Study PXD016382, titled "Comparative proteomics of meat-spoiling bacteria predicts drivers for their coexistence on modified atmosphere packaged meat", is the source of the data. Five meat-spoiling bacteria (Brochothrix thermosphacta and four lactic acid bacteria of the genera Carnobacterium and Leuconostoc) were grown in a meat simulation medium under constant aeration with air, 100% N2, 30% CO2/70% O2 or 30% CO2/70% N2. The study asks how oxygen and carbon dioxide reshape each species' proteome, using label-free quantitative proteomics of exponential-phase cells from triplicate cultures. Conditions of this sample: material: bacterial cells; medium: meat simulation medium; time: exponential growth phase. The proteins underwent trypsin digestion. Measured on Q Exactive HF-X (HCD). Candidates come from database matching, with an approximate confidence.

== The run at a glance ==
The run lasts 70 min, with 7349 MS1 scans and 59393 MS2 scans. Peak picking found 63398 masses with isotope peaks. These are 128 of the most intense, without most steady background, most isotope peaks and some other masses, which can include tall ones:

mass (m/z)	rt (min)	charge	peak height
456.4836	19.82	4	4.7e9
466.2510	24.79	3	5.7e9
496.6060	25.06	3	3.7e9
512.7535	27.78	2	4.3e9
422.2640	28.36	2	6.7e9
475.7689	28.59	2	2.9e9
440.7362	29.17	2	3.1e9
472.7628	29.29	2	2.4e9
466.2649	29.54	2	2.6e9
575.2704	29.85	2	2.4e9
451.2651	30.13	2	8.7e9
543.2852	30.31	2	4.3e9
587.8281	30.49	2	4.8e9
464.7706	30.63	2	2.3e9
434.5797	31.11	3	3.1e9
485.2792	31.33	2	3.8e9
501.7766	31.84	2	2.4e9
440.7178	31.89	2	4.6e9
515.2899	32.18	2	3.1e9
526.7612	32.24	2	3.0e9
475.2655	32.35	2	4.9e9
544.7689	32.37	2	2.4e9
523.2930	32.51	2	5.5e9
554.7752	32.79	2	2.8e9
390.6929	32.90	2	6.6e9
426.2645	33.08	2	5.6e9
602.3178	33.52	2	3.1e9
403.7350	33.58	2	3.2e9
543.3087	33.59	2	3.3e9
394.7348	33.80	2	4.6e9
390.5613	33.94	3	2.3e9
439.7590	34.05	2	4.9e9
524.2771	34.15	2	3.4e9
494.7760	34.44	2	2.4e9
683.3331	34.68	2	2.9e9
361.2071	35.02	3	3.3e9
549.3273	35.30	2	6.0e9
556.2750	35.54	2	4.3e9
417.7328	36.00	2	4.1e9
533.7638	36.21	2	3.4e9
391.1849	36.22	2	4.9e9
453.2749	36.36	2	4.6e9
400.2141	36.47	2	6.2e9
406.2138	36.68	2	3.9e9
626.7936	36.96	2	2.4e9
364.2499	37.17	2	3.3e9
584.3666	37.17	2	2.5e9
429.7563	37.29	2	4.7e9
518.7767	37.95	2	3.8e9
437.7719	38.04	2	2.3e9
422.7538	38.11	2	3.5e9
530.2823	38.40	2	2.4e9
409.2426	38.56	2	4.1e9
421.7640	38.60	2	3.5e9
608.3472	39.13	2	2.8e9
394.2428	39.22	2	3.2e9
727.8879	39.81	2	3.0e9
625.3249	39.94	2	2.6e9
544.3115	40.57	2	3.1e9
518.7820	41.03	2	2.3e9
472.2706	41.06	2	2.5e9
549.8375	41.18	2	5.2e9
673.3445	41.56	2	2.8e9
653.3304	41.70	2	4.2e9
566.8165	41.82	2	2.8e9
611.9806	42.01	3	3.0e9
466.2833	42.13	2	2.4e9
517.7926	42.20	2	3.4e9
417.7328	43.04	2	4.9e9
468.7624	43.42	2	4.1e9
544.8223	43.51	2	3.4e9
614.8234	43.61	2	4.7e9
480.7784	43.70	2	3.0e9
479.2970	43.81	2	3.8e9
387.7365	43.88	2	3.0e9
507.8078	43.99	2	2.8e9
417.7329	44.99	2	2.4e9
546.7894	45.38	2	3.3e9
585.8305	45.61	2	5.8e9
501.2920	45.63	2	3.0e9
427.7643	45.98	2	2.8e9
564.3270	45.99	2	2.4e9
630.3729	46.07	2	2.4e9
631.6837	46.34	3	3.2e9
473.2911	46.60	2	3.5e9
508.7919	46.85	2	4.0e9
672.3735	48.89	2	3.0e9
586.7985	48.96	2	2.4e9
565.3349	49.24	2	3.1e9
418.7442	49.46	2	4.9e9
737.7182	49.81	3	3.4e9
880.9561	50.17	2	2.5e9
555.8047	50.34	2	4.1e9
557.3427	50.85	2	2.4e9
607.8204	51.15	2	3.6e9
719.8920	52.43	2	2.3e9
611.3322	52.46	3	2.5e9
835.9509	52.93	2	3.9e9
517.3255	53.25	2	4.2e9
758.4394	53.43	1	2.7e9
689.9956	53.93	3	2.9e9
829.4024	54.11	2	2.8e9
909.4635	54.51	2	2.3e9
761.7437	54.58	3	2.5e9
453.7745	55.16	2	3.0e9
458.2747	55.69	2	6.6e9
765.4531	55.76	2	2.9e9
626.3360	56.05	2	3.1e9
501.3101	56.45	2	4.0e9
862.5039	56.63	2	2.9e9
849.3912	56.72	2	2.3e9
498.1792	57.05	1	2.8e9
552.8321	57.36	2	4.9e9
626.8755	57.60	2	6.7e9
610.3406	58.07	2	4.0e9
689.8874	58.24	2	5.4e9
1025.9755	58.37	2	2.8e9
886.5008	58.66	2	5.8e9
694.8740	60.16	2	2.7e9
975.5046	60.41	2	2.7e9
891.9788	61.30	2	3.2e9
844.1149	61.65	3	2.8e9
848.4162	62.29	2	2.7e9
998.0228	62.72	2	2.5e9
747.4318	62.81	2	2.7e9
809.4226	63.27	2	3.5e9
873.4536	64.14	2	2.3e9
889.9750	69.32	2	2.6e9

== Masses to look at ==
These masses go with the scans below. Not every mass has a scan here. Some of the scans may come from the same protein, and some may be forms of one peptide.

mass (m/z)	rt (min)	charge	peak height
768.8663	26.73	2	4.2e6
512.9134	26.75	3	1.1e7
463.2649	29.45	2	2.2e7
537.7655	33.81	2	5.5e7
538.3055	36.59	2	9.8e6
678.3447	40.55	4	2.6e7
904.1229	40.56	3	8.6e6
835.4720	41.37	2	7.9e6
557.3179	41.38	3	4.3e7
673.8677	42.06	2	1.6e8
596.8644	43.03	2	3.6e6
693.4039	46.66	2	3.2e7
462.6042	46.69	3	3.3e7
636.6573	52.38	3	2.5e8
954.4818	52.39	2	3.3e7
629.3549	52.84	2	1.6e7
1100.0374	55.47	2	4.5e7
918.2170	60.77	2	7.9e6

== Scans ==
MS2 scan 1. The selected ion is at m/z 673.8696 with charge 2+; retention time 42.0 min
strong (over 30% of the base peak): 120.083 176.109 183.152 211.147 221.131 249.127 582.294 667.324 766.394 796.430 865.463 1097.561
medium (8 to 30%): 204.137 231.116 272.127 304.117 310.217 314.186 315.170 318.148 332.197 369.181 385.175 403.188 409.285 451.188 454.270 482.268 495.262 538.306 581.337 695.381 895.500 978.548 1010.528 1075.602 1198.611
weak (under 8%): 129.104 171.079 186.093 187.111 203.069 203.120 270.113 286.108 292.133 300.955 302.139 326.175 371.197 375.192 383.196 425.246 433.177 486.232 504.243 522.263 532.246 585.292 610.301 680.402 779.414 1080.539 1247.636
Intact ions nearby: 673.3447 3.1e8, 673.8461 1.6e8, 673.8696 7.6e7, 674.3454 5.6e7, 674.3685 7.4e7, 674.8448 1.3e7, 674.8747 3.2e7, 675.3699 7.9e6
Peak assignments: y5 = 610.301; y6 = 667.324; y7 = 766.394; y8 = 865.463; y9 = 978.548; y10 = 1075.602; y10++ = 538.306; b3 = 272.127; b4 = 369.181; b5 = 482.268; b6 = 581.337; b7 = 680.402; a2 = 129.104; a5 = 454.270; internal GDP = 270.113; internal PIV = 310.217; internal DPI = 326.175; internal GDPI = 383.196; internal PIVV = 409.285; internal DPIV = 425.246
Call: VGDPIVVGNTYGR
Match confidence: 0.90
Likely interfering peptide: FTSDVTLSYQGK (2+), giving y2 = 204.137; b2 = 249.127; y3 = 332.197; b4 = 451.188; y4 = 495.262; y5 = 582.294; y6 = 695.381; y7 = 796.430; y8 = 895.500; y9 = 1010.528; y10 = 1097.561; y11 = 1198.611

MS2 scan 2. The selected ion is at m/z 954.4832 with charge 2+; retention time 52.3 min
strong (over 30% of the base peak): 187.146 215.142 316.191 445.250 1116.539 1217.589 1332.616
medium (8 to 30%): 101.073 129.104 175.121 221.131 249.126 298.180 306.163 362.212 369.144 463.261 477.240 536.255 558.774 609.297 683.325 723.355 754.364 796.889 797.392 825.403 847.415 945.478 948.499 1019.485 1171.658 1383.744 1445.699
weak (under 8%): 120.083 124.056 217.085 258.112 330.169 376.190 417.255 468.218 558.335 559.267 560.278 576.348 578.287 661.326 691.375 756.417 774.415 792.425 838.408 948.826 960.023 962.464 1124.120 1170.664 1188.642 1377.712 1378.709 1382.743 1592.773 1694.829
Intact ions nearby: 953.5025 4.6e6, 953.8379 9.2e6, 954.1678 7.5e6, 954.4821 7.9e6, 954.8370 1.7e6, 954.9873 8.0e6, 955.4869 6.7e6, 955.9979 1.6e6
Peak assignments: y1 = 175.121; y2 = 306.163; y4 = 536.255; y5 = 683.325; y6 = 754.364; y7 = 825.403; y8 = 962.464; y9 = 1019.485; y10 = 1116.539; y10++ = 558.774; y11 = 1217.589; y11++ = 609.297; y12 = 1332.616; y13 = 1445.699; y13++ = 723.355; y14 = 1592.773; y14++ = 796.889; y15++ = 847.415; b2 = 215.142; b3 = 316.191; b4 = 463.261; b5 = 576.348; b6 = 691.375; b7 = 792.425; y15-H2O++ = 838.408; b3-H2O = 298.180; b4-H2O = 445.250; b5-H2O = 558.335; b7-H2O = 774.415; a2 = 187.146; prec-H2O++ = 945.478; internal DT = 217.085; internal TF-CO = 221.131; internal TF = 249.126; internal LDT = 330.169; internal ITF = 362.212; internal FLD = 376.190; internal TFLD = 477.240; imm(F) = 120.083; y14++ iso1 = 797.392
Call: TITFLDTPGHAAFTEMR
Match confidence: 0.99

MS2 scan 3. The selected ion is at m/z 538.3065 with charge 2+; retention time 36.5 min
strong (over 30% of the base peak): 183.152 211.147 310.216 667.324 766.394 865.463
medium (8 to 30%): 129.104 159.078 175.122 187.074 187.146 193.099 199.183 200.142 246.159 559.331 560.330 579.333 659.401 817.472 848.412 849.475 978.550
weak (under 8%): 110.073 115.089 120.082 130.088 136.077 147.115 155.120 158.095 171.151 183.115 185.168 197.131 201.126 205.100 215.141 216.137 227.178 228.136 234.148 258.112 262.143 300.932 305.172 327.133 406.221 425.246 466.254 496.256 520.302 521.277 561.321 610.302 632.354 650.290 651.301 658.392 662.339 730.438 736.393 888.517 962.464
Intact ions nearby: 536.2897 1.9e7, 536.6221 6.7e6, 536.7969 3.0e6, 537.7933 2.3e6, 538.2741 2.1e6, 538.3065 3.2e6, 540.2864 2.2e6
Relative to scan 1, this peptide measures about 271.13 Da lighter. Recurring here: scan 1's y5, y6, y7, y8 and y9. Moved by the same mass: scan 1's b5 to 211.147 (b2 here), b6 to 310.216 (b3 here).
Peak assignments: y1 = 175.122; y4 = 496.256; y5 = 610.302; y6 = 667.324; y7 = 766.394; y8 = 865.463; y9 = 978.550; b2 = 211.147; b3 = 310.216; y1-NH3 = 158.095; a2 = 183.152; imm(Y) = 136.077
Call: PIVVGNTYGR
Match confidence: 0.99

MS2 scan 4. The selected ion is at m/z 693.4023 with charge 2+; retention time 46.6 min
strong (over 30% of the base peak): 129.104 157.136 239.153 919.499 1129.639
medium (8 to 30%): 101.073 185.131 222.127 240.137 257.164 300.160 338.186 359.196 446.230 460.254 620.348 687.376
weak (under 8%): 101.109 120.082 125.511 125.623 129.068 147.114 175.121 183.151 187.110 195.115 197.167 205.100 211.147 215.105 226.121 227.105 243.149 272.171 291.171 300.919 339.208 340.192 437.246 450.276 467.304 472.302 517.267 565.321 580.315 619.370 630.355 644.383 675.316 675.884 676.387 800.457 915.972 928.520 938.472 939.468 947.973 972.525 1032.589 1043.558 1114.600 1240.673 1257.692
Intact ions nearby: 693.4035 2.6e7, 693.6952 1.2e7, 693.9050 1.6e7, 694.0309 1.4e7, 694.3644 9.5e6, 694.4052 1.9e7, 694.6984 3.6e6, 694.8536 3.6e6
Peak assignments: y1 = 175.121; y2 = 338.186; y4 = 580.315; y7 = 919.499; y7++ = 460.254; y8 = 1032.589; y9 = 1129.639; y9++ = 565.321; y10 = 1257.692; b2 = 257.164; b4 = 467.304; y10-NH3 = 1240.673; y10-H2O++ = 620.348; b2-H2O = 239.153; b2-NH3 = 240.137; b4-NH3 = 450.276; a1 = 101.109; internal PL-CO = 183.151; internal PL = 211.147; internal QP = 226.121; internal PE = 227.105; internal QPL = 339.208; internal LPE = 340.192; internal PLPE = 437.246; imm(Q) = 101.073
Call: KQPLPEILEYR
Match confidence: 0.99
Likely interfering peptide: AIDVNKFESM[Oxidation]QIGLASPDK (3+), giving y1 = 147.114; b2 = 185.131; b3 = 300.160; y3 = 359.196; y4 = 446.230; y5 = 517.267; y6 = 630.355; y7 = 687.376; y8 = 800.457; y9 = 928.520

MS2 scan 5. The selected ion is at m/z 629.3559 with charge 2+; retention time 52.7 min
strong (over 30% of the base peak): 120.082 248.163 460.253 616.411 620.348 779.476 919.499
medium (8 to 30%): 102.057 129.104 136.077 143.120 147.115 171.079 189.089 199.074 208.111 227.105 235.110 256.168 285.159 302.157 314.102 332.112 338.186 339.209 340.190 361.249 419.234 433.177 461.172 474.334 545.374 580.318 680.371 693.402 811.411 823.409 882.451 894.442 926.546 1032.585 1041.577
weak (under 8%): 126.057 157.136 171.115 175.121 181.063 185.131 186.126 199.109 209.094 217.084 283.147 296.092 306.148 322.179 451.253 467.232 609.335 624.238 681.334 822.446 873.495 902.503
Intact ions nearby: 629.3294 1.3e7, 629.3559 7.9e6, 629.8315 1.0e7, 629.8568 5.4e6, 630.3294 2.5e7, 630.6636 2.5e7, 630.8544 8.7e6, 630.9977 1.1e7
Compared with scan 4, the neutral mass is about 128.09 Da lighter. Recurring here: scan 4's y1, y2, y4, y7, y7++ and y8. Shifted by that mass: that scan's b4 to 339.209 (b3 here).
Peak assignments: y1 = 175.121; y2 = 338.186; y3 = 467.232; y4 = 580.318; y5 = 693.402; y6 = 822.446; y7 = 919.499; y7++ = 460.253; y8 = 1032.585; b3 = 339.209; y7-H2O++ = 451.253; b2-H2O = 208.111; b2-NH3 = 209.094; b3-NH3 = 322.179; b4-NH3 = 419.234; b8-H2O = 902.503; prec-H2O++ = 620.348; internal LPE = 340.190; imm(E) = 102.057; imm(Y) = 136.077
Call: QPLPEILEYR
Match confidence: 0.99
Likely interfering peptide: ESDFYAALITK (2+), giving y1 = 147.115; b2 = 217.084; y2 = 248.163; b3 = 332.112; y3 = 361.249; y4 = 474.334; y5 = 545.374; y6 = 616.411; y7 = 779.476; y8 = 926.546; y9 = 1041.577

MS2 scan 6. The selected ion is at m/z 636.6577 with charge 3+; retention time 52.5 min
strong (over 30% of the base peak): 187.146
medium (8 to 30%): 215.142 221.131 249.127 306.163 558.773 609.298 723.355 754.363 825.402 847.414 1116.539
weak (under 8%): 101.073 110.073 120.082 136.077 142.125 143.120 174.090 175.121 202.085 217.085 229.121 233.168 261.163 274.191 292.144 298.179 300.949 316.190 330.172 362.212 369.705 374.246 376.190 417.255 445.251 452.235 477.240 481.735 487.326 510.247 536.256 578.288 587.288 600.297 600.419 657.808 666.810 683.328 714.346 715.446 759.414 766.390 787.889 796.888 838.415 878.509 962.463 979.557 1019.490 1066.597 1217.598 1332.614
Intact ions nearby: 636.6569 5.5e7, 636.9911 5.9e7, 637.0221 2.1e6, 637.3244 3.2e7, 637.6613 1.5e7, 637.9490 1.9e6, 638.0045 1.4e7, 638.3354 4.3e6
The same neutral mass as scan 2, in a different charge state and at about the same time. Shared peaks include scan 2's y10, y10++, y11, y11++, y12, y13++, y14++ and y15++.
Peak assignments: y1 = 175.121; y2 = 306.163; y4 = 536.256; y5 = 683.328; y6 = 754.363; y7 = 825.402; y8 = 962.463; y8++ = 481.735; y9 = 1019.490; y9++ = 510.247; y10 = 1116.539; y10++ = 558.773; y11 = 1217.598; y11++ = 609.298; y12 = 1332.614; y12++ = 666.810; y13++ = 723.355; y14++ = 796.888; y15++ = 847.414; b2 = 215.142; b3 = 316.190; y11-H2O++ = 600.297; y12-H2O++ = 657.808; y13-H2O++ = 714.346; y14-H2O++ = 787.889; y15-H2O++ = 838.415; b3-H2O = 298.179; b4-H2O = 445.251; a2 = 187.146; internal DT = 217.085; internal TF-CO = 221.131; internal LD = 229.121; internal FL-CO = 233.168; internal TF = 249.127; internal FL = 261.163; internal PGH = 292.144; internal LDT = 330.172; internal ITF = 362.212; internal FLD = 376.190; internal TFLD = 477.240; imm(H) = 110.073; imm(F) = 120.082
Call: TITFLDTPGHAAFTEMR
Match confidence: 0.99

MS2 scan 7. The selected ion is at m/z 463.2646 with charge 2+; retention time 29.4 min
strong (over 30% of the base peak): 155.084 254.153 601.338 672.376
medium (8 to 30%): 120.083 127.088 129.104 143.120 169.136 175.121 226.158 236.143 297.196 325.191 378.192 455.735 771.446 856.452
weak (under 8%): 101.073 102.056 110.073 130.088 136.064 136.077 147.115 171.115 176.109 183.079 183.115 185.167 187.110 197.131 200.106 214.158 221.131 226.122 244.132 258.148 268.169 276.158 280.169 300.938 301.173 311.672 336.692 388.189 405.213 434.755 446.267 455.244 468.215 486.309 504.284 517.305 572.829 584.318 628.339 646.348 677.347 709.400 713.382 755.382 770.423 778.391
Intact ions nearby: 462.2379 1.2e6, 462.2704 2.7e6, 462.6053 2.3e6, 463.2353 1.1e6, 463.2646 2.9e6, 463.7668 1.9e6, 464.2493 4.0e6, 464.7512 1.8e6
Peak assignments: y1 = 175.121; y3 = 405.213; y4 = 504.284; y5 = 601.338; y5++ = 301.173; y6 = 672.376; y6++ = 336.692; y7 = 771.446; y8++ = 434.755; b2 = 155.084; b3 = 254.153; b4 = 325.191; y3-NH3 = 388.189; y4-NH3++ = 244.132; y5-NH3 = 584.318; b3-H2O = 236.143; a2 = 127.088; a3 = 226.158; a4 = 297.196; internal VA-CO = 143.120; internal PV-CO = 169.136; internal VA = 171.115; internal PV = 197.131; internal PVA = 268.169; imm(E) = 102.056
Call: GPVAPVTER
Match confidence: 0.99

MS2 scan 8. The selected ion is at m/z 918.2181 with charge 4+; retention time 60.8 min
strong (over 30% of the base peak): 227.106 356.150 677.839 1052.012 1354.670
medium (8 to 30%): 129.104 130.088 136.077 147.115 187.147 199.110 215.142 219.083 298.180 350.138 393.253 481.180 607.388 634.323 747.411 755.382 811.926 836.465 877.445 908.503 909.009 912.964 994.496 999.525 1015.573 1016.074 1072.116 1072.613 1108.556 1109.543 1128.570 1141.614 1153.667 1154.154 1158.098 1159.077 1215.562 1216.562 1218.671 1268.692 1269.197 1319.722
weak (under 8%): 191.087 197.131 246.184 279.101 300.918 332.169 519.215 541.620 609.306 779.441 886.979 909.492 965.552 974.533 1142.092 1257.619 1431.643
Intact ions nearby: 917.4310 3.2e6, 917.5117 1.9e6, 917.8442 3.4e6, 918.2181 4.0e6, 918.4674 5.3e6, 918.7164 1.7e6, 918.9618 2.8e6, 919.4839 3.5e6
Peak assignments: y1 = 147.115; y2 = 246.184; y3 = 393.253; y3++ = 197.131; y5 = 607.388; y7 = 779.441; y8 = 836.465; y9 = 999.525; y10 = 1128.570; y11 = 1257.619; y12 = 1354.670; y12++ = 677.839; b12++ = 634.323; b14++ = 755.382; b15++ = 811.926; b15+++ = 541.620; b16++ = 877.445; b17++ = 912.964; b18++ = 994.496; b19++ = 1052.012; b20++ = 1108.556; b21++ = 1158.098; y1-H2O = 129.104; y1-NH3 = 130.088; internal TI-CO = 187.147; internal PE-CO = 199.110; internal TI = 215.142; internal PE = 227.106; internal YD = 279.101; internal AYD = 350.138; internal PEE = 356.150; internal MAYD = 481.180; internal PEEY = 519.215; imm(Y) = 136.077
Call: IDKPGAKPDDVMNQLMAYDLVPEEYGGDTIFVK with an M+1 precursor
Match confidence: 0.99

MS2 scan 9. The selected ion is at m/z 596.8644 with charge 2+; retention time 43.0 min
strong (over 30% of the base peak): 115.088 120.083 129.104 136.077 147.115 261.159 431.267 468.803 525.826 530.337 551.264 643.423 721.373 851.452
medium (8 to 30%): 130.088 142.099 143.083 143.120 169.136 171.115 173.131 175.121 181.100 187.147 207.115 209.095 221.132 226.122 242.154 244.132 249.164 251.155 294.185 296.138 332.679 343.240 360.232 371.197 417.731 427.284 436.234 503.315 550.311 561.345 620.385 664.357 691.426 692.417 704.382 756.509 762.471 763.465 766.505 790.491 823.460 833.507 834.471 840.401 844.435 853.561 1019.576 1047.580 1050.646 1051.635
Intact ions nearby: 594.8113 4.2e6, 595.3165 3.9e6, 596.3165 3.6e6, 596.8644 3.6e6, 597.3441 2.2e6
Peak assignments: y1 = 147.115; y2 = 261.159; y3 = 360.232; y4 = 431.267; y5 = 530.337; y6 = 643.423; y7 = 756.509; y8 = 853.561; y8++ = 427.284; y9++ = 468.803; y10 = 1050.646; y10++ = 525.826; y11++ = 561.345; b2 = 143.083; b6 = 550.311; b9 = 833.507; y1-H2O = 129.104; y1-NH3 = 130.088; y2-NH3 = 244.132; a2 = 115.088; internal VA-CO = 143.120; internal VA = 171.115; internal T[Dehydrated]P = 181.100; internal T[Dehydrated]PI = 294.185
Call: AANT[Dehydrated]PIIVAVNK
Match confidence: 0.90

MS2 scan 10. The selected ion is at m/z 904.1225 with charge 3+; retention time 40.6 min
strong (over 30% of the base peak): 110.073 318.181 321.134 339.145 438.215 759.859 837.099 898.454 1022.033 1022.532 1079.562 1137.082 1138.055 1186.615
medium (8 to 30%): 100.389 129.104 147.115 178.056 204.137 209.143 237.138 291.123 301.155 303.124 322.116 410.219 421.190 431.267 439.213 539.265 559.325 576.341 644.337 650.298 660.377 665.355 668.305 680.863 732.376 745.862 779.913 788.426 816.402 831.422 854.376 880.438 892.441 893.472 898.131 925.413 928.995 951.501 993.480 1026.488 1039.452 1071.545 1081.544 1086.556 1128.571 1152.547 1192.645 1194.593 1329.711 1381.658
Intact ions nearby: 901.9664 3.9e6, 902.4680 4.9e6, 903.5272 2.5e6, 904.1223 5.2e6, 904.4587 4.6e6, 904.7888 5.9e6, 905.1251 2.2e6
Peak assignments: y1 = 147.115; y2 = 204.137; y3 = 318.181; y4 = 431.267; y5 = 559.325; y6 = 660.377; y8 = 951.501; y9 = 1022.532; y10 = 1079.562; y11 = 1192.645; y12 = 1329.711; y12++ = 665.355; y14++ = 779.913; y17++ = 893.472; y18++ = 928.995; y20++ = 1022.033; y21++ = 1086.556; y22++ = 1137.082; y23++ = 1186.615; y24+++ = 837.099; b3 = 339.145; b4 = 438.215; b5 = 539.265; b6 = 668.305; b8 = 854.376; b9 = 925.413; b11 = 1039.452; b12 = 1152.547; b14 = 1381.658; b15++ = 759.859; b16++ = 816.402; b18++ = 880.438; y1-H2O = 129.104; y3-NH3 = 301.155; y22-NH3++ = 1128.571; b3-H2O = 321.134; b3-NH3 = 322.116; b4-NH3 = 421.190; b6-H2O = 650.298; a4 = 410.219; prec-NH3+++ = 898.454; internal HV-CO = 209.143; internal HV = 237.138; imm(H) = 110.073
Call: NSHVTEGEAGGITQHIGAYQTQLNGK
Match confidence: 0.99

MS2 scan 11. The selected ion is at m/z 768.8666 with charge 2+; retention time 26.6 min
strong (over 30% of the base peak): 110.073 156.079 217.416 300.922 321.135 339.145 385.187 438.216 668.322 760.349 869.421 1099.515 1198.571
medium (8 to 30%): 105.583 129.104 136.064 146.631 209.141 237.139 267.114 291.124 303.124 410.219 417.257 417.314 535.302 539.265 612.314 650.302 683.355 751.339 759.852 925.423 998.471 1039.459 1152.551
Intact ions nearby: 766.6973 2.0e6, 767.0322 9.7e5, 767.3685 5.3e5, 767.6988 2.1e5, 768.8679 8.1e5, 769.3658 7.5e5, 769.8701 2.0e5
Relative to scan 10, the neutral mass is about 1173.63 Da lighter. The peaks in common include scan 10's b3, b4, b5, b9, b11 and b12. Shifted by that mass: that scan's y12 to 156.079 (y1 here).
Peak assignments: y1 = 156.079; y3 = 385.187; y6 = 612.314; y7 = 683.355; y9 = 869.421; y10 = 998.471; y11 = 1099.515; y13++ = 668.322; b3 = 339.145; b4 = 438.216; b5 = 539.265; b9 = 925.423; b11 = 1039.459; b12 = 1152.551; y2-NH3 = 267.114; b3-H2O = 321.135; b6-H2O = 650.302; a4 = 410.219; prec-H2O++ = 759.852; prec-NH3++ = 760.349; internal HV-CO = 209.141; internal HV = 237.139; imm(H) = 110.073
Call: NSHVTEGEAGGITQH
Match confidence: 0.99

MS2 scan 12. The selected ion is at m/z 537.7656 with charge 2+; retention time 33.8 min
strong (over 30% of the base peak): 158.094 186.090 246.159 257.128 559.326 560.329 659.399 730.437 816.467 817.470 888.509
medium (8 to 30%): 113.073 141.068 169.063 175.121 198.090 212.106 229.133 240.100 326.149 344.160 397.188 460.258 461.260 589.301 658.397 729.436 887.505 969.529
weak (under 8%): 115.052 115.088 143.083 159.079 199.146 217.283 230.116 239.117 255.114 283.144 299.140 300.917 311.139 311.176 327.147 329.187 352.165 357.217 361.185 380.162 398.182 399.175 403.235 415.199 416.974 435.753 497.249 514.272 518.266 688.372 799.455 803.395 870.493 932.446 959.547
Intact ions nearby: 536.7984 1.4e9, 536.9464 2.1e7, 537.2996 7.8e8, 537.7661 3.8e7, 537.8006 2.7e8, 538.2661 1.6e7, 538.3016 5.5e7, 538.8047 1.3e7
Peak assignments: y1 = 175.121; y3 = 403.235; y4 = 518.266; y5 = 589.301; y6 = 688.372; y7 = 803.395; y8 = 932.446; b2 = 143.083; y1-NH3 = 158.094; a2 = 115.088
Call: AAEDVADIDR
Match confidence: 0.90
Likely interfering peptide: NAASAVVVDAR (2+), giving b2 = 186.090; y2 = 246.159; b3 = 257.128; b4 = 344.160; y3 = 361.185; b5 = 415.199; y4 = 460.258; b6 = 514.272; y5 = 559.326; y6 = 658.397; y7 = 729.436; y8 = 816.467; y9 = 887.505

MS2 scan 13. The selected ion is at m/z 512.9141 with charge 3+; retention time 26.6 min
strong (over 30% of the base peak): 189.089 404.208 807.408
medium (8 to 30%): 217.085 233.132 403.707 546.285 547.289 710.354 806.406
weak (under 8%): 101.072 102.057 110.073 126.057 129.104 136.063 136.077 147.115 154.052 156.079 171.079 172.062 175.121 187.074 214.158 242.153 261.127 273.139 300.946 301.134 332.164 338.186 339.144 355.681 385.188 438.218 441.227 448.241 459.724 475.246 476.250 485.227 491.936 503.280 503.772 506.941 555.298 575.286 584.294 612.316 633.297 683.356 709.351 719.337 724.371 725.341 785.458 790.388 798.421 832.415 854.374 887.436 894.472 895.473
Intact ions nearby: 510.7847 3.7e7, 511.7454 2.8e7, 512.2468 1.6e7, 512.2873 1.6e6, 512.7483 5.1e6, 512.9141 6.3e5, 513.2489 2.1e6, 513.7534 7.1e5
The same neutral mass as scan 11, at another charge and at about the same time. Recurring here: scan 11's b3, b4, y1, y3, y6 and y7.
Peak assignments: y1 = 156.079; y3 = 385.188; y5 = 555.298; y6 = 612.316; y7 = 683.356; b3 = 339.144; b4 = 438.218; b8 = 854.374; b5-H2O++ = 261.127; imm(Q) = 101.072; imm(E) = 102.057; imm(H) = 110.073
Call: NSHVTEGEAGGITQH
Match confidence: 0.85
Next best: other (0.15)

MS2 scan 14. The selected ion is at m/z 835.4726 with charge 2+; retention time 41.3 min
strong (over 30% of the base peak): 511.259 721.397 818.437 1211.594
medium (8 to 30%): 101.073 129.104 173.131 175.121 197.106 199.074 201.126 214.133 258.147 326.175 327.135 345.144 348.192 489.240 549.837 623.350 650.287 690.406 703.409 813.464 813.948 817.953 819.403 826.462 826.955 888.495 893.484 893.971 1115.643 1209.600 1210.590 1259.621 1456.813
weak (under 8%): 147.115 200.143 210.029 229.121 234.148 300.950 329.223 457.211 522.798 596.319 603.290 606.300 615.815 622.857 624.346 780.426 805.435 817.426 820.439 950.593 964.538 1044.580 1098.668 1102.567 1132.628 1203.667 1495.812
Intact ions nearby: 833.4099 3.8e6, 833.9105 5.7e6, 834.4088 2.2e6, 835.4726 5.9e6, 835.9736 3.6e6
Peak assignments: y1 = 175.121; y10 = 1132.628; y11 = 1203.667; y14 = 1456.813; b2 = 214.133; b10 = 950.593; b15 = 1495.812; b2-NH3 = 197.106; prec-H2O++ = 826.462; prec-NH3++ = 826.955; imm(Q) = 101.073
Call: GRGPVATVLVQQGTMR
Match confidence: 0.90

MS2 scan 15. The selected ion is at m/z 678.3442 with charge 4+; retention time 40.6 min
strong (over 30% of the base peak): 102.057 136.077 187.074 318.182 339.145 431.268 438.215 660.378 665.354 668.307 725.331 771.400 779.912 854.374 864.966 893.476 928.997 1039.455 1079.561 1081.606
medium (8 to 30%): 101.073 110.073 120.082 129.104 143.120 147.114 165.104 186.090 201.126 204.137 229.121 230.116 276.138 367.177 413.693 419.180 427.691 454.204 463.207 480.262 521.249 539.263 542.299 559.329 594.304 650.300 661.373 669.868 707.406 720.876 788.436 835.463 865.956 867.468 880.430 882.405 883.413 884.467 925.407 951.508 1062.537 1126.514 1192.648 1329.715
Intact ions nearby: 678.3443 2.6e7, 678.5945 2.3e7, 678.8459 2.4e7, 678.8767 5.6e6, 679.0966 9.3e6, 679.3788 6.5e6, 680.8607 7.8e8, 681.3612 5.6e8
Same neutral mass as scan 10, at another charge and at about the same time. Shared peaks include that scan's y8, y10, y11, y12, y12++, y14++, y17++ and y18++.
Peak assignments: y1 = 147.114; y2 = 204.137; y3 = 318.182; y4 = 431.268; y5 = 559.329; y6 = 660.378; y7 = 788.436; y8 = 951.508; y10 = 1079.561; y11 = 1192.648; y12 = 1329.715; y12++ = 665.354; y14++ = 779.912; y16++ = 864.966; y17++ = 893.476; y18++ = 928.997; b3 = 339.145; b4 = 438.215; b5 = 539.263; b6 = 668.307; b7 = 725.331; b8 = 854.374; b8++ = 427.691; b9 = 925.407; b9++ = 463.207; b11 = 1039.455; b18++ = 880.430; y1-H2O = 129.104; y5-NH3 = 542.299; y10-NH3 = 1062.537; y13-NH3++ = 720.876; y17-H2O++ = 884.467; b5-H2O = 521.249; b6-H2O = 650.300; b8-NH3++ = 419.180; b9-H2O++ = 454.204; internal AGG = 186.090; internal EG = 187.074; internal VT = 201.126; internal TQ = 230.116; internal TQH = 367.177; internal ITQH = 480.262; imm(Q) = 101.073; imm(E) = 102.057; imm(H) = 110.073; imm(Y) = 136.077
Call: NSHVTEGEAGGITQHIGAYQTQLNGK
Match confidence: 0.99

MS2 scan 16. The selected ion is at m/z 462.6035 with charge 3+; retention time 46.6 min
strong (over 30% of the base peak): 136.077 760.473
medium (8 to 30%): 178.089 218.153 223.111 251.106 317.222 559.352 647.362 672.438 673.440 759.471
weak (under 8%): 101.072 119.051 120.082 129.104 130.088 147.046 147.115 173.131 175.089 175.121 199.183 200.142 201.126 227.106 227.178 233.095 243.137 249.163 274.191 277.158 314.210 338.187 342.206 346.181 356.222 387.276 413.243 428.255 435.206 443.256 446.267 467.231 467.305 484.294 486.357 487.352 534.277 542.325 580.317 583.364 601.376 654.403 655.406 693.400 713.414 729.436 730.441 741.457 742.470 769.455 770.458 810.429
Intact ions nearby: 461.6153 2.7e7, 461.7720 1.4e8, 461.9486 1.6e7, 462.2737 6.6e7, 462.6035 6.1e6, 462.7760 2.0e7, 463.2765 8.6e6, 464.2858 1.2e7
Same neutral mass as scan 4, in a different charge state and at about the same time. Recurring here: that scan's b4, y1, y2 and y4.
Peak assignments: y1 = 175.121; y2 = 338.187; y3 = 467.231; y4 = 580.317; b4 = 467.305; b6 = 693.400; b2-H2O++ = 120.082; internal EIL = 356.222; imm(Q) = 101.072; imm(Y) = 136.077
Call: KQPLPEILEYR
Match confidence: 0.99
Likely interfering peptide: YSLLEVAK (2+), giving y1 = 147.115; y2 = 218.153; b2 = 251.106; y3 = 317.222; y4 = 446.267; y5 = 559.352; y6 = 672.438; y7 = 759.471

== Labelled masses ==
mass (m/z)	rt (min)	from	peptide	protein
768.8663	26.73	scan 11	NSHVTEGEAGGITQH	infB
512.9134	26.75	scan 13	NSHVTEGEAGGITQH	infB
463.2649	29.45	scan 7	GPVAPVTER	infB
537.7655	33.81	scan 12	AAEDVADIDR	infB
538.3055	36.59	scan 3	PIVVGNTYGR	infB
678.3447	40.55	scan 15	NSHVTEGEAGGITQHIGAYQTQLNGK	infB
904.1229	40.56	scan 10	NSHVTEGEAGGITQHIGAYQTQLNGK	infB
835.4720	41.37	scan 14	GRGPVATVLVQQGTMR	infB
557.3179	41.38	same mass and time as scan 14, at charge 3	GRGPVATVLVQQGTMR	infB
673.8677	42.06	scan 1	VGDPIVVGNTYGR	infB
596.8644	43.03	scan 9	AANT[Dehydrated]PIIVAVNK	infB
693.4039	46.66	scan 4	KQPLPEILEYR	infB
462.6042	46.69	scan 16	KQPLPEILEYR	infB
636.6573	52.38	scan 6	TITFLDTPGHAAFTEMR	infB
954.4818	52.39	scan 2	TITFLDTPGHAAFTEMR	infB
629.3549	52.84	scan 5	QPLPEILEYR	infB
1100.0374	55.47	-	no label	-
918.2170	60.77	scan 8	IDKPGAKPDDVMNQLMAYDLVPEEYGGDTIFVK with an M+1 precursor	infB

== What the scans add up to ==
- Scans 1, 2, 3, 4, 5, 6, 7, 8, 9, 10, 11, 12, 13, 14, 15 and 16: 12 peptides of Translation initiation factor IF-2 (infB, A0A9Q3SXT9). These scans cover residues 238-246, 248-258, 314-323, 361-403, 436-480 and 525-553 of its 836 residues.